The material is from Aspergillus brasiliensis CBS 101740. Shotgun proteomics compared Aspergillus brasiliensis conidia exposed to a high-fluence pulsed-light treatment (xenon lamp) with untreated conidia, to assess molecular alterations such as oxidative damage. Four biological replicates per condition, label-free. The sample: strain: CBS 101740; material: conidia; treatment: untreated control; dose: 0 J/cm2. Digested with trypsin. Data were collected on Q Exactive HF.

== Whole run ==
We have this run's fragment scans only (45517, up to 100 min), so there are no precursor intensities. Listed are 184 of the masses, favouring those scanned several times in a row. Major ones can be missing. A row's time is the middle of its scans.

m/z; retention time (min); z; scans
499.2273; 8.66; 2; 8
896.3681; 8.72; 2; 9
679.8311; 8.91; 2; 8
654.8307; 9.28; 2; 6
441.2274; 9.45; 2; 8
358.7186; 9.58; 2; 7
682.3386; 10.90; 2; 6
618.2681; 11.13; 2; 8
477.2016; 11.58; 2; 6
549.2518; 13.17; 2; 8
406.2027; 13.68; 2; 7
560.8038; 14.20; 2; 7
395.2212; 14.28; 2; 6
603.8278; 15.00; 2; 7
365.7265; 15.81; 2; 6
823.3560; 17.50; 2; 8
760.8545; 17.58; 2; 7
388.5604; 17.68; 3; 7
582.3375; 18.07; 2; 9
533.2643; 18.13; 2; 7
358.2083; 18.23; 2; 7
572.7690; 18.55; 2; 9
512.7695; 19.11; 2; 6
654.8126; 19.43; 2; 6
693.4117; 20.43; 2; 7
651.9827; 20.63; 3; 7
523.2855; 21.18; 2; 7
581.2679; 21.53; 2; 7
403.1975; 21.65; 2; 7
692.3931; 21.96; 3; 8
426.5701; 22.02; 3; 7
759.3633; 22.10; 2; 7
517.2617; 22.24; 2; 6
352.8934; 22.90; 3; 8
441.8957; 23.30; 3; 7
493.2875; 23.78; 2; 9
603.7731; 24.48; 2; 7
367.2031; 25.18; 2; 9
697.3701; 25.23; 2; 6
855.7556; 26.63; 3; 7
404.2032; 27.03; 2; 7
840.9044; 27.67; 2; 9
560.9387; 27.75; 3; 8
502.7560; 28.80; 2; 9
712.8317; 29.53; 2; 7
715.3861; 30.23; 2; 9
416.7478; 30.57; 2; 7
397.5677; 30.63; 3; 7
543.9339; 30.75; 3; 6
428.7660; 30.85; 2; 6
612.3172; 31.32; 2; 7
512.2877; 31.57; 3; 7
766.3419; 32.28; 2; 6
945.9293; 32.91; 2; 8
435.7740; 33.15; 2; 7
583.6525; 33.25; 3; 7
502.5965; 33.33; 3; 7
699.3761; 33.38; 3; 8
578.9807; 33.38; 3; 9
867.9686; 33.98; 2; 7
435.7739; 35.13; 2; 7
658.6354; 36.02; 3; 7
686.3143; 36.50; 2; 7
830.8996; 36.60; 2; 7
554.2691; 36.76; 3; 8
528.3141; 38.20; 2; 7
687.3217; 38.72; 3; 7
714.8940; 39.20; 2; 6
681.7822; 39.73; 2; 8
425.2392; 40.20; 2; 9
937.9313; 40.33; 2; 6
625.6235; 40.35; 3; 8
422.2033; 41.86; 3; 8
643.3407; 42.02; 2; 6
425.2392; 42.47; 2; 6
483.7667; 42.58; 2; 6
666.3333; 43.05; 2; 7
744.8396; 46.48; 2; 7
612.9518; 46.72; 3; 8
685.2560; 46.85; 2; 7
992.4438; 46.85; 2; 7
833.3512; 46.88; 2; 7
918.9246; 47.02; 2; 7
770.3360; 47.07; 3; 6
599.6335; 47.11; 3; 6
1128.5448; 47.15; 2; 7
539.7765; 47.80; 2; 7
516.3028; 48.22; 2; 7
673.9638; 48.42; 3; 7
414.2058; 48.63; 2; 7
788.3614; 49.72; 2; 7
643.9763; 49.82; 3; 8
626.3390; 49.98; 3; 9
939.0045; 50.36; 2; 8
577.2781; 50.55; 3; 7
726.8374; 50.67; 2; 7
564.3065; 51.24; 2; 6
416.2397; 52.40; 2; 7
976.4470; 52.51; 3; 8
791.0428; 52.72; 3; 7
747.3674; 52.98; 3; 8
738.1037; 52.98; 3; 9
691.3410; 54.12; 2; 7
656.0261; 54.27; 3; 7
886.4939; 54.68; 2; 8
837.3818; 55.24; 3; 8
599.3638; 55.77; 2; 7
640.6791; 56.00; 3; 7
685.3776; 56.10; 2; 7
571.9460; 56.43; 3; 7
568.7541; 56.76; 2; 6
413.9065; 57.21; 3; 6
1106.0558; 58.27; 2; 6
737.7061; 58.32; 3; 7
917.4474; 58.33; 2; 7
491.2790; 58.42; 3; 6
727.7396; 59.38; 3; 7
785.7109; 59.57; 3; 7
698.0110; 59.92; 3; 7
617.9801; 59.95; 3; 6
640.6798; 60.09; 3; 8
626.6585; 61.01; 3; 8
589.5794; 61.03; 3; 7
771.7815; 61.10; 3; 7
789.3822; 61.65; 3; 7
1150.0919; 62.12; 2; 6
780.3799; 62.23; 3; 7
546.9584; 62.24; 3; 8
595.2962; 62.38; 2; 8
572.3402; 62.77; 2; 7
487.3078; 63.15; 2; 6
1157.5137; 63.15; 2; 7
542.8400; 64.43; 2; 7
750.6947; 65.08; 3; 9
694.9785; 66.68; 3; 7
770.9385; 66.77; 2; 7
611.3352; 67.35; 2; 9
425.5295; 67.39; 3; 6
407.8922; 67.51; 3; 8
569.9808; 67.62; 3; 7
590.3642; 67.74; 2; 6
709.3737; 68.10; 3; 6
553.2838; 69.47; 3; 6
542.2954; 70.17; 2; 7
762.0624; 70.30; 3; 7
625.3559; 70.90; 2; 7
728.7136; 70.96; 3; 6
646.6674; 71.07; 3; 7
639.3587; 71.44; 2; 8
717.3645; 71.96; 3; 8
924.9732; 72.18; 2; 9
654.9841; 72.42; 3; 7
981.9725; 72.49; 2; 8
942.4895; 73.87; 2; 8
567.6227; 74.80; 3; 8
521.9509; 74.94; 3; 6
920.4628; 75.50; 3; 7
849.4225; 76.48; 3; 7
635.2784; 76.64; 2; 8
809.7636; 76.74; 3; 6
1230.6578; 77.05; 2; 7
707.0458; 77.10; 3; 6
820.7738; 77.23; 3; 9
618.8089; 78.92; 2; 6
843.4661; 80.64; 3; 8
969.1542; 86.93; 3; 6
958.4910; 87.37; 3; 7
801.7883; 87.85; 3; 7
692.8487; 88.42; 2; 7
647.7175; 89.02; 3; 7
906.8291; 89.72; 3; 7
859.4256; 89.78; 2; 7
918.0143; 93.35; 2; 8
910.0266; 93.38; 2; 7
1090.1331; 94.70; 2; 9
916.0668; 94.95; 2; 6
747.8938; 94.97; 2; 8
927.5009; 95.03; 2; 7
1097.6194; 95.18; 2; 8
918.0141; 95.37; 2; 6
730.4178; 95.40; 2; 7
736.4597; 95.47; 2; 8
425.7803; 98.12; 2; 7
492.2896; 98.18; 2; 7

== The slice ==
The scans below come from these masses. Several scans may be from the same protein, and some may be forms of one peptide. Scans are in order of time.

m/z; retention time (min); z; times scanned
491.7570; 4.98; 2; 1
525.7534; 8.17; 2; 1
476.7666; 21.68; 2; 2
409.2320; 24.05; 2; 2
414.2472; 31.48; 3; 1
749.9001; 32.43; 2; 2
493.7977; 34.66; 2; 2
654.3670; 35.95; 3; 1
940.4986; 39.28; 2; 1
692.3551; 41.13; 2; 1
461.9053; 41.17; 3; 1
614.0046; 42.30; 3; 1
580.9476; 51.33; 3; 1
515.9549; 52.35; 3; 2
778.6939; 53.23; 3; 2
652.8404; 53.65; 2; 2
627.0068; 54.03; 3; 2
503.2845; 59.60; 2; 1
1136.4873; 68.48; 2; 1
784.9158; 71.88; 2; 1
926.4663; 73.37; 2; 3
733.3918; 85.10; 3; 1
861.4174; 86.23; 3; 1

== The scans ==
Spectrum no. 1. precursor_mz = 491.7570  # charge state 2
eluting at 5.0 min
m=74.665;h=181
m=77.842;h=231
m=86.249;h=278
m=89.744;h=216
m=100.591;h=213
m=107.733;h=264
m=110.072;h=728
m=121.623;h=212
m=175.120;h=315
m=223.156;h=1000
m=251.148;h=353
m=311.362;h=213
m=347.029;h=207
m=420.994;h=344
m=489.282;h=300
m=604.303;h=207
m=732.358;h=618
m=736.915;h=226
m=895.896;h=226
Interpretation: HIQDASGVR (confidence 0.99)
Source protein: K Homology domain-containing protein (ASPBRDRAFT_124510, A0A1L9UMA1)
Peak annotations: 223.156 a2, 110.072 immonium H, 732.358 y7, 251.148 b2, 175.120 y1, 489.282 y5, 604.303 y6

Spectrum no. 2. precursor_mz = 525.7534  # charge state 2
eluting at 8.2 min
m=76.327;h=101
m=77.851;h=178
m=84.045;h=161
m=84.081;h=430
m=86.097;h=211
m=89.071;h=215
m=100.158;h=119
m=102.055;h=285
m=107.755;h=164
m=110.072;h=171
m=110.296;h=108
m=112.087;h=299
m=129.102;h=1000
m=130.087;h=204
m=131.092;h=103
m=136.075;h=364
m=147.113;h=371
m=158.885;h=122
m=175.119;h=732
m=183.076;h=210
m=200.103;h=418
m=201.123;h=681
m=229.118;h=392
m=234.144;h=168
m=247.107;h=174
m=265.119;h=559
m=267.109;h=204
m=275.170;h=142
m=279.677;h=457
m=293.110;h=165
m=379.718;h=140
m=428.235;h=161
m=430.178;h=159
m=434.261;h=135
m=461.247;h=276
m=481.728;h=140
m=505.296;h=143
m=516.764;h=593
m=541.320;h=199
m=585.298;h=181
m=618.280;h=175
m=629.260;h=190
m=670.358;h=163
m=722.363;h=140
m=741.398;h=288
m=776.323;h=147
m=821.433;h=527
Interpretation: AQEHYFQK (confidence 0.99)
Source protein: Protein transport protein SEC31 (ASPBRDRAFT_39048, A0A1L9UYA8)
Peak annotations: 129.102 y1-H2O, 84.081 immonium K-NH3, 200.103 b2, 147.113 y1, 136.075 immonium Y, 102.055 immonium E, 183.076 b2-NH3, 130.087 y1-NH3, 629.260 b5, 585.298 y4, 110.072 immonium H, 84.045 immonium E-H2O, 776.323 b6, 275.170 y2, 722.363 y5, 481.728 y7-NH3++

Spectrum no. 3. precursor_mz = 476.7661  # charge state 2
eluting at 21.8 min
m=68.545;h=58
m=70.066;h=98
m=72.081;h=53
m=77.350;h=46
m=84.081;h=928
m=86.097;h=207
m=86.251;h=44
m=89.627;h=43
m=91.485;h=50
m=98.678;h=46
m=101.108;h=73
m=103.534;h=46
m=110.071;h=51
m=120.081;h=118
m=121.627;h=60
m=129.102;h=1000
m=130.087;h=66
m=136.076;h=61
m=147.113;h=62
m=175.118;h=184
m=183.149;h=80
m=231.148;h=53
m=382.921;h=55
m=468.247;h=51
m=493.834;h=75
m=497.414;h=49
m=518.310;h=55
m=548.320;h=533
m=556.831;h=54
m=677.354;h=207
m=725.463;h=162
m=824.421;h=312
Interpretation: KFEPLYR (confidence 0.95)
Source protein: 40S ribosomal protein S24 (ASPBRDRAFT_48888, A0A1L9U4J4)
Peak annotations: 84.081 immonium K-NH3, 548.320 y4, 824.421 y6, 86.097 immonium L/I, 677.354 y5, 175.118 y1, 120.081 immonium F, 70.066 immonium P, 101.108 a1, 136.076 immonium Y, 468.247 precursor-NH3++

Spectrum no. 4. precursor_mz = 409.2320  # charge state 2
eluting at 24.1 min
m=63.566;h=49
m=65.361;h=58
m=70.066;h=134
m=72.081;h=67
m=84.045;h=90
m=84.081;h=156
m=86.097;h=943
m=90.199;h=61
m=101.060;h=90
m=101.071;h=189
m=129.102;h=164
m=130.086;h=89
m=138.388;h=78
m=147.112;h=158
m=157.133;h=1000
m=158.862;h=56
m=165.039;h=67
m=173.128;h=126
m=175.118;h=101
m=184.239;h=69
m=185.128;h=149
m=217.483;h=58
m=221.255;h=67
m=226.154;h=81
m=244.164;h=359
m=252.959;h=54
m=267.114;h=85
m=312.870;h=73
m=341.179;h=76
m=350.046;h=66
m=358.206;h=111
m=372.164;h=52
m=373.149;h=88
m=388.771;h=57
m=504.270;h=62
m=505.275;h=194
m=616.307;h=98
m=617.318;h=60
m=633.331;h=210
Interpretation: ALQFNPK (confidence 0.99)
Source protein: Protein transport protein SEC31 (ASPBRDRAFT_39048, A0A1L9UYA8)
Peak annotations: 157.133 a2, 86.097 immonium L/I, 244.164 y2, 633.331 y5, 505.275 y4, 101.071 immonium Q, 129.102 y1-H2O, 147.112 y1, 84.081 immonium K-NH3, 185.128 b2, 70.066 immonium P, 358.206 y3, 616.307 y5-NH3, 84.045 immonium Q-NH3, 130.086 y1-NH3, 226.154 y2-H2O, 341.179 y3-NH3

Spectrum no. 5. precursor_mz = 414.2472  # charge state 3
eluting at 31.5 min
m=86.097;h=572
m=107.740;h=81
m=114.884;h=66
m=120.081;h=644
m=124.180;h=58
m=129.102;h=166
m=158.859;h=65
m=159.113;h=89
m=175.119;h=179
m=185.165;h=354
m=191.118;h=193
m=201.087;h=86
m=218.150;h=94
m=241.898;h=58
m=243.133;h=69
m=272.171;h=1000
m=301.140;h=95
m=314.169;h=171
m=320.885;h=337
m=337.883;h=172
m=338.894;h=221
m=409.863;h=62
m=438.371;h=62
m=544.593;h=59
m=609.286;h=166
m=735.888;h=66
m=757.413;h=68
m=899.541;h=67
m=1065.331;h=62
Interpretation: VIEALISKDPR (confidence 0.90)
Source protein: Protein transport protein SEC31 (ASPBRDRAFT_39048, A0A1L9UYA8)
Peak annotations: 272.171 y2, 86.097 immonium L/I, 185.165 a2, 175.119 y1, 314.169 internal IEA, 201.087 internal EA, 243.133 internal IE, 899.541 y8

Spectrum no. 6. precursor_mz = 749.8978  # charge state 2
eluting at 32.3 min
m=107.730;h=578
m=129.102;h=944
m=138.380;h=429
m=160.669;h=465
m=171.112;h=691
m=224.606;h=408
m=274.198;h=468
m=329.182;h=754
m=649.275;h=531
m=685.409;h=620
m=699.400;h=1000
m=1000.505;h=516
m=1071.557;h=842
Interpretation: AVSAVAWDPEKPTK (confidence 0.90)
Source protein: Protein transport protein SEC31 (ASPBRDRAFT_39048, A0A1L9UYA8)
Peak annotations: 699.400 y6, 129.102 y1-H2O, 329.182 b4, 171.112 b2, 1000.505 y8

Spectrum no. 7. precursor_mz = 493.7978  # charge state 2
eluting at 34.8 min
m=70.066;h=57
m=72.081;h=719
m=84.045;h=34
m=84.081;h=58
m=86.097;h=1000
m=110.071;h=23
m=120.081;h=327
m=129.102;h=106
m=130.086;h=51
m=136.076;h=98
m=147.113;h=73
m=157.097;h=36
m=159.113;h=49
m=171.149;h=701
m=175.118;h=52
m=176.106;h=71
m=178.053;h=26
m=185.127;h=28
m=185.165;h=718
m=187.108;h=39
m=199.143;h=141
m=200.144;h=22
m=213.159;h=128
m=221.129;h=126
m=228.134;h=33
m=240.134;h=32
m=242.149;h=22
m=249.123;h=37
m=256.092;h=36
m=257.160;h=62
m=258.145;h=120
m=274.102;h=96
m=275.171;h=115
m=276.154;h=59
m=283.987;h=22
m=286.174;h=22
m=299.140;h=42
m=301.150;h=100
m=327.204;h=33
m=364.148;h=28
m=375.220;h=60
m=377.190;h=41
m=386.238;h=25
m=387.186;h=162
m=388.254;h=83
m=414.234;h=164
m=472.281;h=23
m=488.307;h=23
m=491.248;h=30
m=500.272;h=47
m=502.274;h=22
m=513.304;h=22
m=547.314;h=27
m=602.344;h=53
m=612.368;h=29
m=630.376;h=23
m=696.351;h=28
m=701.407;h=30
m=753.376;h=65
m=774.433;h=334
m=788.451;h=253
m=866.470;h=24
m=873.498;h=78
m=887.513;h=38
Interpretation: VVSVNLVEK (confidence 0.99)
Source protein: Protein transport protein SEC31 (ASPBRDRAFT_39048, A0A1L9UYA8)
Peak annotations: 86.097 immonium L/I, 72.081 immonium V, 185.165 internal LV-CO, 171.149 a2, 788.451 y7, 414.234 internal SVNL, 199.143 b2, 213.159 internal LV, 258.145 y2-H2O, 129.102 y1-H2O, 301.150 internal SVN, 147.113 y1, 375.220 y3, 276.154 y2, 84.081 immonium K-NH3, 602.344 y5, 130.086 y1-NH3, 159.113 internal VS-CO, 187.108 internal VS, 887.513 y8, 84.045 immonium E-H2O, 228.134 internal NL, 701.407 y6, 612.368 b6, 488.307 y4, 286.174 b3

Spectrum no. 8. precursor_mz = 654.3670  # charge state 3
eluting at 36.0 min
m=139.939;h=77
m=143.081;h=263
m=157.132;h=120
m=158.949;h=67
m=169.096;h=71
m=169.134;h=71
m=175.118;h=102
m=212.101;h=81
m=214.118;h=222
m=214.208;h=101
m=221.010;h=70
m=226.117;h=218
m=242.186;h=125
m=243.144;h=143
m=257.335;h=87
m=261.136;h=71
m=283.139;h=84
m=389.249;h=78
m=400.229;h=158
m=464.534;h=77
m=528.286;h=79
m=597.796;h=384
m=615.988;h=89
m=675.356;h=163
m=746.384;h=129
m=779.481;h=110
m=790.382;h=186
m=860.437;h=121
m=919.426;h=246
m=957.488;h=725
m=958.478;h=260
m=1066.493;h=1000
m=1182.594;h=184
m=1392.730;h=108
Interpretation: AAAINKPLPQPNAFQPQR (confidence 0.90)
Source protein: Protein transport protein SEC31 (ASPBRDRAFT_39048, A0A1L9UYA8)
Peak annotations: 957.488 y8, 143.081 b2, 214.118 b3, 1182.594 y10, 675.356 y5, 400.229 y3, 746.384 y6, 860.437 y7, 779.481 b8, 1392.730 y12, 175.118 y1, 283.139 internal PNA, 528.286 y4

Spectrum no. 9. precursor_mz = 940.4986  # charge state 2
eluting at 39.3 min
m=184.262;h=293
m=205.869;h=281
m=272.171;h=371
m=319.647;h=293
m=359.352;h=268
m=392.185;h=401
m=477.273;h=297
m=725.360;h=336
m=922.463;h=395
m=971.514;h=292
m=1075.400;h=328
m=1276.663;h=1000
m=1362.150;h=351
Interpretation: YLDLVPEKHPEAEIAR (confidence 0.60)
Source protein: Protein transport protein SEC31 (ASPBRDRAFT_39048, A0A1L9UYA8), if the peptide is right
Peak annotations: 1276.663 y11, 392.185 b3, 922.463 y8

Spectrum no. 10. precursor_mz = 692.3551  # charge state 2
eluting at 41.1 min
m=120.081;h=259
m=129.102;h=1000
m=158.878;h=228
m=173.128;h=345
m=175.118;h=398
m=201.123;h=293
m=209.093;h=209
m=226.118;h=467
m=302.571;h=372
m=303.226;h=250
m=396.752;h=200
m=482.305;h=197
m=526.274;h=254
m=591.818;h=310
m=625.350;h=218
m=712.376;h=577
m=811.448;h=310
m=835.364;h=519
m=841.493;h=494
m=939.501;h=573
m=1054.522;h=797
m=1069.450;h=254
Interpretation: SNKDQVSVFGFR (confidence 0.99)
Source protein: 40S ribosomal protein S24 (ASPBRDRAFT_48888, A0A1L9U4J4)
Peak annotations: 1054.522 y9, 712.376 y6, 939.501 y8, 175.118 y1, 591.818 y10++, 811.448 y7, 120.081 immonium F, 526.274 y4, 625.350 y5

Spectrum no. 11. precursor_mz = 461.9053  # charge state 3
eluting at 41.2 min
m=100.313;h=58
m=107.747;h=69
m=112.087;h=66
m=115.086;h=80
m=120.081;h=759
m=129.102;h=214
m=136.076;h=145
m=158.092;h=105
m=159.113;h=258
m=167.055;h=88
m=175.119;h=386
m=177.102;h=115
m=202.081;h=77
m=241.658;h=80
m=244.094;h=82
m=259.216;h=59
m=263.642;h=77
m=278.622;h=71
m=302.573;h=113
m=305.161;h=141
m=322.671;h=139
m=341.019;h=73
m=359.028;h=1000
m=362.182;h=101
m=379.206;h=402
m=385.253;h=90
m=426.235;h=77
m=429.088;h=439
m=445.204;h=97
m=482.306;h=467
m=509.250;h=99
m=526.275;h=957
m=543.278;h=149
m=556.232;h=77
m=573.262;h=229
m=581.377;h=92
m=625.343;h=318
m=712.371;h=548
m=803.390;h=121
Same neutral mass as scan 10, at another charge and at about the same time. Shared peaks include that scan's y1, y4, y5 and y6.
Interpretation: SNKDQVSVFGFR (confidence 0.99)
Source protein: 40S ribosomal protein S24 (ASPBRDRAFT_48888, A0A1L9U4J4)
Peak annotations: 526.275 y4, 120.081 immonium F, 712.371 y6, 379.206 y3, 175.119 y1, 625.343 y5, 573.262 b5, 305.161 y2-NH3, 158.092 y1-NH3, 362.182 y3-NH3, 509.250 y4-NH3, 445.204 b4, 244.094 internal DQ, 202.081 b2, 263.642 y4++, 556.232 b5-NH3, 278.622 b5-NH3++, 112.087 immonium R-NH3

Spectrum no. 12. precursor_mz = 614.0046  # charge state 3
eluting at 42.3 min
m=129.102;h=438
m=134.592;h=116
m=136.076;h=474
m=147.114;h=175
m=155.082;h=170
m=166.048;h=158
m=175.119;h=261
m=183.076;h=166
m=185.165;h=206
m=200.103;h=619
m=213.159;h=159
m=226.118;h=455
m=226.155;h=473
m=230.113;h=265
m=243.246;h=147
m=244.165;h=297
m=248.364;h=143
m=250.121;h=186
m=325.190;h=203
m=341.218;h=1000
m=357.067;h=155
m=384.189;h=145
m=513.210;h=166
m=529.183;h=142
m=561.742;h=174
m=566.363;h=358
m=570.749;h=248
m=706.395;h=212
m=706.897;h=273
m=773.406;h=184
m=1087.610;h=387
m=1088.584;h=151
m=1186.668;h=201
Interpretation: AQTQPQVSSFSLPKPPK (confidence 0.99)
Source protein: Protein transport protein SEC31 (ASPBRDRAFT_39048, A0A1L9UYA8)
Peak annotations: 341.218 y3, 200.103 b2, 226.155 y2-H2O, 129.102 y1-H2O, 1087.610 y10, 566.363 y5, 244.165 y2, 706.897 y13++ 13C, 706.395 y13++, 1186.668 y11, 147.114 y1, 183.076 b2-NH3

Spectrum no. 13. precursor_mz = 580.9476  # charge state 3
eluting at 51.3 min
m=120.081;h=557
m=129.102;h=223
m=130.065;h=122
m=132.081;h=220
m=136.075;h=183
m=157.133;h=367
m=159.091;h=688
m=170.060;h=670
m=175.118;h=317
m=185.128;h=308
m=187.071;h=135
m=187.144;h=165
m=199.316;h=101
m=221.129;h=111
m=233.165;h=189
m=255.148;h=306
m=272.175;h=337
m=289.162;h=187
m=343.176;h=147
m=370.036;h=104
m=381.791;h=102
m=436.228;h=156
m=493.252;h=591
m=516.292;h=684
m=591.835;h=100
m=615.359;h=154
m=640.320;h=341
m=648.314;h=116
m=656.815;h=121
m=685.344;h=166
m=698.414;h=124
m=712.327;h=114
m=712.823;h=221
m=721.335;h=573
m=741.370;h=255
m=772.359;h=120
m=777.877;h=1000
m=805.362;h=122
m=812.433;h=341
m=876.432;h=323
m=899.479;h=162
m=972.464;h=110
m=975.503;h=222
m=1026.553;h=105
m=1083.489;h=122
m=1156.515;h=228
Interpretation: WLERPC[Carbamidomethyl]SATFGFGGR (confidence 0.99)
Source protein: Protein transport protein SEC31 (ASPBRDRAFT_39048, A0A1L9UYA8)
Peak annotations: 777.877 y14++, 159.091 immonium W, 493.252 y5, 721.335 y13++, 120.081 immonium F, 640.320 y6, 272.175 a2, 175.118 y1, 741.370 y7, 1156.515 y11, 712.823 y13-NH3++, 289.162 y3, 436.228 y4, 656.815 y12++, 712.327 y13-H2O++

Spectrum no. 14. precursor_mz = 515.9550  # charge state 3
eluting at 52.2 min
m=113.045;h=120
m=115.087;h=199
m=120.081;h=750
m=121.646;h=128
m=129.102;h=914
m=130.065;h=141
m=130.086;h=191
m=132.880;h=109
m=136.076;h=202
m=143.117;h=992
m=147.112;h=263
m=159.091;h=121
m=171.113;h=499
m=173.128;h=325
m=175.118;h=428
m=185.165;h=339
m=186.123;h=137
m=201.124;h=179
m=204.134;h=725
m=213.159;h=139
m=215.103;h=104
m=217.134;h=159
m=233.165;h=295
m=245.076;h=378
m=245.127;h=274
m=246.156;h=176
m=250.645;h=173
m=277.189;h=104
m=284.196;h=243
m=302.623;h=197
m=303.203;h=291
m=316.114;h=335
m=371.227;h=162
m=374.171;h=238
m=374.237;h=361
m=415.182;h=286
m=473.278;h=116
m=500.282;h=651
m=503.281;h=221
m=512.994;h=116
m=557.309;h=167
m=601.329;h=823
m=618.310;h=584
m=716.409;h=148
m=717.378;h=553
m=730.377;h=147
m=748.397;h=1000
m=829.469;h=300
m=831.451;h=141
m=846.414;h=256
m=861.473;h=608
Interpretation: IKITPFEVDEAVGK (confidence 0.99)
Source protein: Protein transport protein SEC31 (ASPBRDRAFT_39048, A0A1L9UYA8)
Peak annotations: 129.102 y1-H2O, 120.081 immonium F, 204.134 y2, 618.310 y6, 717.378 y7, 374.237 y4, 316.114 internal DEA, 829.469 b7, 303.203 y3, 415.182 internal VDEA, 147.112 y1, 846.414 y8, 374.171 internal PFE, 503.281 y5, 130.086 y1-NH3, 186.123 y2-H2O, 277.189 b5++
Likely co-fragmented peptide: GILFTPVER (2+, m/z 516.30): 171.113 b2, 175.118 y1, 284.196 b3, 500.282 y4, 601.329 y5, 748.397 y6

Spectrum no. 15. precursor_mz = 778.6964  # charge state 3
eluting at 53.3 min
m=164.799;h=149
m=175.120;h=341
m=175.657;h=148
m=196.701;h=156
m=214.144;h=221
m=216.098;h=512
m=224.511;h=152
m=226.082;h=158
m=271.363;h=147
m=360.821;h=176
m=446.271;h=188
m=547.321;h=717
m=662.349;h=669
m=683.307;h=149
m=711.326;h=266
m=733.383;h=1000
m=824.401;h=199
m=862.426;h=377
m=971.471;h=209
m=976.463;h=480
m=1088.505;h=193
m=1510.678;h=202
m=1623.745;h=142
Interpretation: TNNPFHIFNGSENEADTGITR (confidence 0.99)
Source protein: Protein transport protein SEC31 (ASPBRDRAFT_39048, A0A1L9UYA8)
Peak annotations: 733.383 y7, 547.321 y5, 662.349 y6, 216.098 b2, 976.463 y9, 862.426 y8, 175.120 y1, 711.326 b6, 971.471 b8, 1510.678 y14, 824.401 b7, 1088.505 y10-NH3, 446.271 y4, 1623.745 y15

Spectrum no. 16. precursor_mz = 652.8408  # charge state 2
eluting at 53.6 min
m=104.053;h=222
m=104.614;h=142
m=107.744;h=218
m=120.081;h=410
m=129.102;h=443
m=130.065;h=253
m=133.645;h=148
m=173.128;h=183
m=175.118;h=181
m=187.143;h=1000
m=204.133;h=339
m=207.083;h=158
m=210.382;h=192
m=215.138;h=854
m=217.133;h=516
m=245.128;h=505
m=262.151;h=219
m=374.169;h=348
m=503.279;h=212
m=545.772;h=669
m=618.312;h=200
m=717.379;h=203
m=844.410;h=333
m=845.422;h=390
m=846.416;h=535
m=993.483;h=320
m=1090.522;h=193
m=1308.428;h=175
Relative to scan 14, the neutral mass is about 241.18 Da lighter. Recurring here: scan 14's y2, y5, y6, y7 and y8.
Interpretation: ITPFEVDEAVGK (confidence 0.99)
Source protein: Protein transport protein SEC31 (ASPBRDRAFT_39048, A0A1L9UYA8)
Peak annotations: 187.143 a2, 215.138 b2, 545.772 y10++, 846.416 y8, 217.133 internal PF-CO, 245.128 internal PF, 129.102 y1-H2O, 120.081 immonium F, 374.169 internal PFE, 204.133 y2, 993.483 y9, 503.279 y5, 717.379 y7, 618.312 y6

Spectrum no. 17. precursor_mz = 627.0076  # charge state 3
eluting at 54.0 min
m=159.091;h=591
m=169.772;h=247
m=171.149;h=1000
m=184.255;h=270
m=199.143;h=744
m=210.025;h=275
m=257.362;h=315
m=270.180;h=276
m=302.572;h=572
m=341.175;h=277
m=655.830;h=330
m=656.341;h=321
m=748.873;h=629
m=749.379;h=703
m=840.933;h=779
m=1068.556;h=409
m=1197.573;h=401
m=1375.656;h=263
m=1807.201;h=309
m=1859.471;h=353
Interpretation: VVAIWIEELREHEQK (confidence 0.90)
Source protein: Protein transport protein SEC31 (ASPBRDRAFT_39048, A0A1L9UYA8)
Peak annotations: 171.149 a2, 840.933 y13++, 199.143 b2, 749.379 y11++ 13C, 748.873 y11++, 159.091 immonium W, 1197.573 y9, 655.830 y10++, 270.180 b3

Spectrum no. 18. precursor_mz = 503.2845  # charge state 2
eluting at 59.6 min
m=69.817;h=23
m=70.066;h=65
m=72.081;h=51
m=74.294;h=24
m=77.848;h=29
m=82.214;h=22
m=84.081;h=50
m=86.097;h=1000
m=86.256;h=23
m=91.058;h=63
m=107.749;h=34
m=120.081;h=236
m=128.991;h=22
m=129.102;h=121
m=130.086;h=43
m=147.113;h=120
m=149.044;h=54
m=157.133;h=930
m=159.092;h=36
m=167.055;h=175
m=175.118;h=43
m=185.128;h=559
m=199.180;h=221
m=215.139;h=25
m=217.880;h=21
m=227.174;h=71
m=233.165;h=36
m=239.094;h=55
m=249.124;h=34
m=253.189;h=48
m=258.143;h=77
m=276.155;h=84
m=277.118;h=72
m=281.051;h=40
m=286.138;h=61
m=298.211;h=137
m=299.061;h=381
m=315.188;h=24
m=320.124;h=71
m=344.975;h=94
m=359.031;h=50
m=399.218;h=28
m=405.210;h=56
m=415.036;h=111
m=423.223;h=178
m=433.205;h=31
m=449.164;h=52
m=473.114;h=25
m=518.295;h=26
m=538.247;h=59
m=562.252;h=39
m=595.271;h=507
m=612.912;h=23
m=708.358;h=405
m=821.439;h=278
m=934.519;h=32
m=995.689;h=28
Interpretation: ALLLGDFEK (confidence 0.99)
Source protein: Protein transport protein SEC31 (ASPBRDRAFT_39048, A0A1L9UYA8)
Peak annotations: 86.097 immonium L/I, 157.133 a2, 185.128 b2, 595.271 y5, 708.358 y6, 821.439 y7, 120.081 immonium F, 199.180 internal LL-CO, 423.223 y3, 298.211 b3, 129.102 y1-H2O, 147.113 y1, 276.155 y2, 258.143 y2-H2O, 277.118 internal FE, 320.124 internal GDF, 227.174 internal LL, 286.138 internal LGD, 538.247 y4, 405.210 y3-H2O, 449.164 internal GDFE, 84.081 immonium K-NH3, 130.086 y1-NH3, 249.124 internal FE-CO, 934.519 y8, 433.205 internal LGDF

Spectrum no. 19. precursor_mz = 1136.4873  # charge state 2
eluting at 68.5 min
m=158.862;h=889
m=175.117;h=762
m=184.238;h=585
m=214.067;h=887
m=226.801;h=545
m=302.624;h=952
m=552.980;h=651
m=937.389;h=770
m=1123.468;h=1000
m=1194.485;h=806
Interpretation: IDTDSGFNDLAWTESEDNSR (confidence 0.60)
Source protein: Protein transport protein SEC31 (ASPBRDRAFT_39048, A0A1L9UYA8), if the peptide is right
Peak annotations: 1123.468 y9, 1194.485 y10, 937.389 y8, 175.117 y1

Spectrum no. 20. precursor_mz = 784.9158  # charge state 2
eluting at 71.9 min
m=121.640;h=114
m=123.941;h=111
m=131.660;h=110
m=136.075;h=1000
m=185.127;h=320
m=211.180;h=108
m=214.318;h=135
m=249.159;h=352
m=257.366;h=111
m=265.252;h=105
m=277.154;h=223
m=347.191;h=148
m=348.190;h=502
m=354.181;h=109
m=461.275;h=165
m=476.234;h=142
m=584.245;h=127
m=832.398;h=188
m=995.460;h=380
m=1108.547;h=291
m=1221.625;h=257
Interpretation: ALYLLYENLEAEK (confidence 0.99)
Source protein: K Homology domain-containing protein (ASPBRDRAFT_124510, A0A1L9UMA1)
Peak annotations: 136.075 immonium Y, 348.190 b3, 995.460 y8, 249.159 internal LY-CO, 185.127 b2, 1108.547 y9, 1221.625 y10, 277.154 internal LY, 832.398 y7, 461.275 b4, 347.191 y3, 476.234 y4

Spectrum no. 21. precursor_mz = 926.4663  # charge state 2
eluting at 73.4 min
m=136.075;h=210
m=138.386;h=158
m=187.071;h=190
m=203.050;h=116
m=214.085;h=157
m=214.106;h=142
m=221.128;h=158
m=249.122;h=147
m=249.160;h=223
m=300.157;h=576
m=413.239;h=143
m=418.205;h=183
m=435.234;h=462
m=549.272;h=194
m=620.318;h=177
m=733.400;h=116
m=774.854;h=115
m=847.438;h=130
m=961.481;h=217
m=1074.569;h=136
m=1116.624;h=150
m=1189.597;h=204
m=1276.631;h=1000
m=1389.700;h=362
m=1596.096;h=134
Interpretation: GELYISDLNNIANPYR (confidence 0.99)
Source protein: Protein transport protein SEC31 (ASPBRDRAFT_39048, A0A1L9UYA8)
Peak annotations: 1276.631 y11, 300.157 b3, 435.234 y3, 1389.700 y12, 961.481 y8, 136.075 immonium Y, 1189.597 y10, 549.272 y4, 187.071 b2, 418.205 y3-NH3, 620.318 y5, 1074.569 y9, 847.438 y7, 733.400 y6

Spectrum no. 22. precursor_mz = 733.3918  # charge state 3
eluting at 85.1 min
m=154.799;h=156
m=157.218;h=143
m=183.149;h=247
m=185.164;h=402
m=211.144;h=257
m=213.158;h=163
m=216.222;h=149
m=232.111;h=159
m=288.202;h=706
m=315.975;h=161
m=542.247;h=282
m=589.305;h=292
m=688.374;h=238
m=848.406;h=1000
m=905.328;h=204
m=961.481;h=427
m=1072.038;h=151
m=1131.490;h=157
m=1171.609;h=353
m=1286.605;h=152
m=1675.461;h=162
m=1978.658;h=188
Interpretation: LVTATPLESDPLIC[Carbamidomethyl]VWDLR (confidence 0.90)
Source protein: Protein transport protein SEC31 (ASPBRDRAFT_39048, A0A1L9UYA8)
Peak annotations: 848.406 y6, 288.202 y2, 961.481 y7, 185.164 a2, 1171.609 y9, 589.305 y4, 211.144 internal PL, 183.149 internal PL-CO, 688.374 y5, 213.158 b2

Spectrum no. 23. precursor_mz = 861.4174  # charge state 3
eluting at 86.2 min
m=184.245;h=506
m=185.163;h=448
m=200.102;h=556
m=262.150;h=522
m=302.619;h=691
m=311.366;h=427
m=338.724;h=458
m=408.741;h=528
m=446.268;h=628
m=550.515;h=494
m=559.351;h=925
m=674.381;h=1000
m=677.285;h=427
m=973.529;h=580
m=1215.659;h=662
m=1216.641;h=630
Interpretation: AGAVDVDFSNQTC[Carbamidomethyl]LELWDLALSR via the M+2 peak (confidence 0.60); alternatively AGAVDVDFSN[Deamidated]QTC[Carbamidomethyl]LELWDLALSR via the M+1 peak (confidence 0.25); alternatively AGAVDVDFSNQ[Deamidated]TC[Carbamidomethyl]LELWDLALSR via the M+1 peak (confidence 0.05)
The extra dalton could be deamidation or an isotope peak.
Source protein: Protein transport protein SEC31 (ASPBRDRAFT_39048, A0A1L9UYA8)
Peak annotations under the best match: 674.381 y6, 559.351 y5, 1215.659 y10, 446.268 y4, 973.529 y8, 200.102 b3, 262.150 y2

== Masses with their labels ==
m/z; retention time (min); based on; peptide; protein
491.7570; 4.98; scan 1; HIQDASGVR; K Homology domain-containing protein (A0A1L9UMA1)
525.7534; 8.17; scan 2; AQEHYFQK; Protein transport protein SEC31 (A0A1L9UYA8)
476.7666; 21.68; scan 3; KFEPLYR; 40S ribosomal protein S24 (A0A1L9U4J4)
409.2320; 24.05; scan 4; ALQFNPK; Protein transport protein SEC31 (A0A1L9UYA8)
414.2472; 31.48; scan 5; VIEALISKDPR; Protein transport protein SEC31 (A0A1L9UYA8)
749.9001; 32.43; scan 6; AVSAVAWDPEKPTK; Protein transport protein SEC31 (A0A1L9UYA8)
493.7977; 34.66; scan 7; VVSVNLVEK; Protein transport protein SEC31 (A0A1L9UYA8)
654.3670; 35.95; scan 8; AAAINKPLPQPNAFQPQR; Protein transport protein SEC31 (A0A1L9UYA8)
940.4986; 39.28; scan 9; YLDLVPEKHPEAEIAR (uncertain); Protein transport protein SEC31 (A0A1L9UYA8), if the peptide is right
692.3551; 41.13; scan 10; SNKDQVSVFGFR; 40S ribosomal protein S24 (A0A1L9U4J4)
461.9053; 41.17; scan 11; SNKDQVSVFGFR; 40S ribosomal protein S24 (A0A1L9U4J4)
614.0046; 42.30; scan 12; AQTQPQVSSFSLPKPPK; Protein transport protein SEC31 (A0A1L9UYA8)
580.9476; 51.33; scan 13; WLERPC[Carbamidomethyl]SATFGFGGR; Protein transport protein SEC31 (A0A1L9UYA8)
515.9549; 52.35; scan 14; IKITPFEVDEAVGK; Protein transport protein SEC31 (A0A1L9UYA8)
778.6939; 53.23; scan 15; TNNPFHIFNGSENEADTGITR; Protein transport protein SEC31 (A0A1L9UYA8)
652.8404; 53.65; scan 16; ITPFEVDEAVGK; Protein transport protein SEC31 (A0A1L9UYA8)
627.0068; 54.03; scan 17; VVAIWIEELREHEQK; Protein transport protein SEC31 (A0A1L9UYA8)
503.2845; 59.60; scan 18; ALLLGDFEK; Protein transport protein SEC31 (A0A1L9UYA8)
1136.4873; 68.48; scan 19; IDTDSGFNDLAWTESEDNSR (uncertain); Protein transport protein SEC31 (A0A1L9UYA8), if the peptide is right
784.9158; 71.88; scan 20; ALYLLYENLEAEK; K Homology domain-containing protein (A0A1L9UMA1)
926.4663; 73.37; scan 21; GELYISDLNNIANPYR; Protein transport protein SEC31 (A0A1L9UYA8)
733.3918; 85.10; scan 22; LVTATPLESDPLIC[Carbamidomethyl]VWDLR; Protein transport protein SEC31 (A0A1L9UYA8)
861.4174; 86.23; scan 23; AGAVDVDFSNQTC[Carbamidomethyl]LELWDLALSR via the M+2 peak (uncertain); Protein transport protein SEC31 (A0A1L9UYA8)

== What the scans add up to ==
- Scans 1 and 20: 2 peptides of K Homology domain-containing protein (ASPBRDRAFT_124510, A0A1L9UMA1). These scans cover residues 153-161 and 340-352 of its 360 residues.
- Scans 2, 4, 5, 6, 7, 8, 12, 13, 14, 15, 16, 17, 18, 21, 22 and 23: 16 peptides of Protein transport protein SEC31 (ASPBRDRAFT_39048, A0A1L9UYA8). These scans cover residues 30-52, 125-131, 143-158, 212-244, 357-397, 404-417, 453-463, 538-567, 596-603, 690-704 and 816-833 of its 1269 residues. Scans 9 and 19 may belong here too.
- Scans 3, 10 and 11: 2 peptides of 40S ribosomal protein S24 (ASPBRDRAFT_48888, A0A1L9U4J4). These scans cover residues 25-36 and 59-65 of its 107 residues.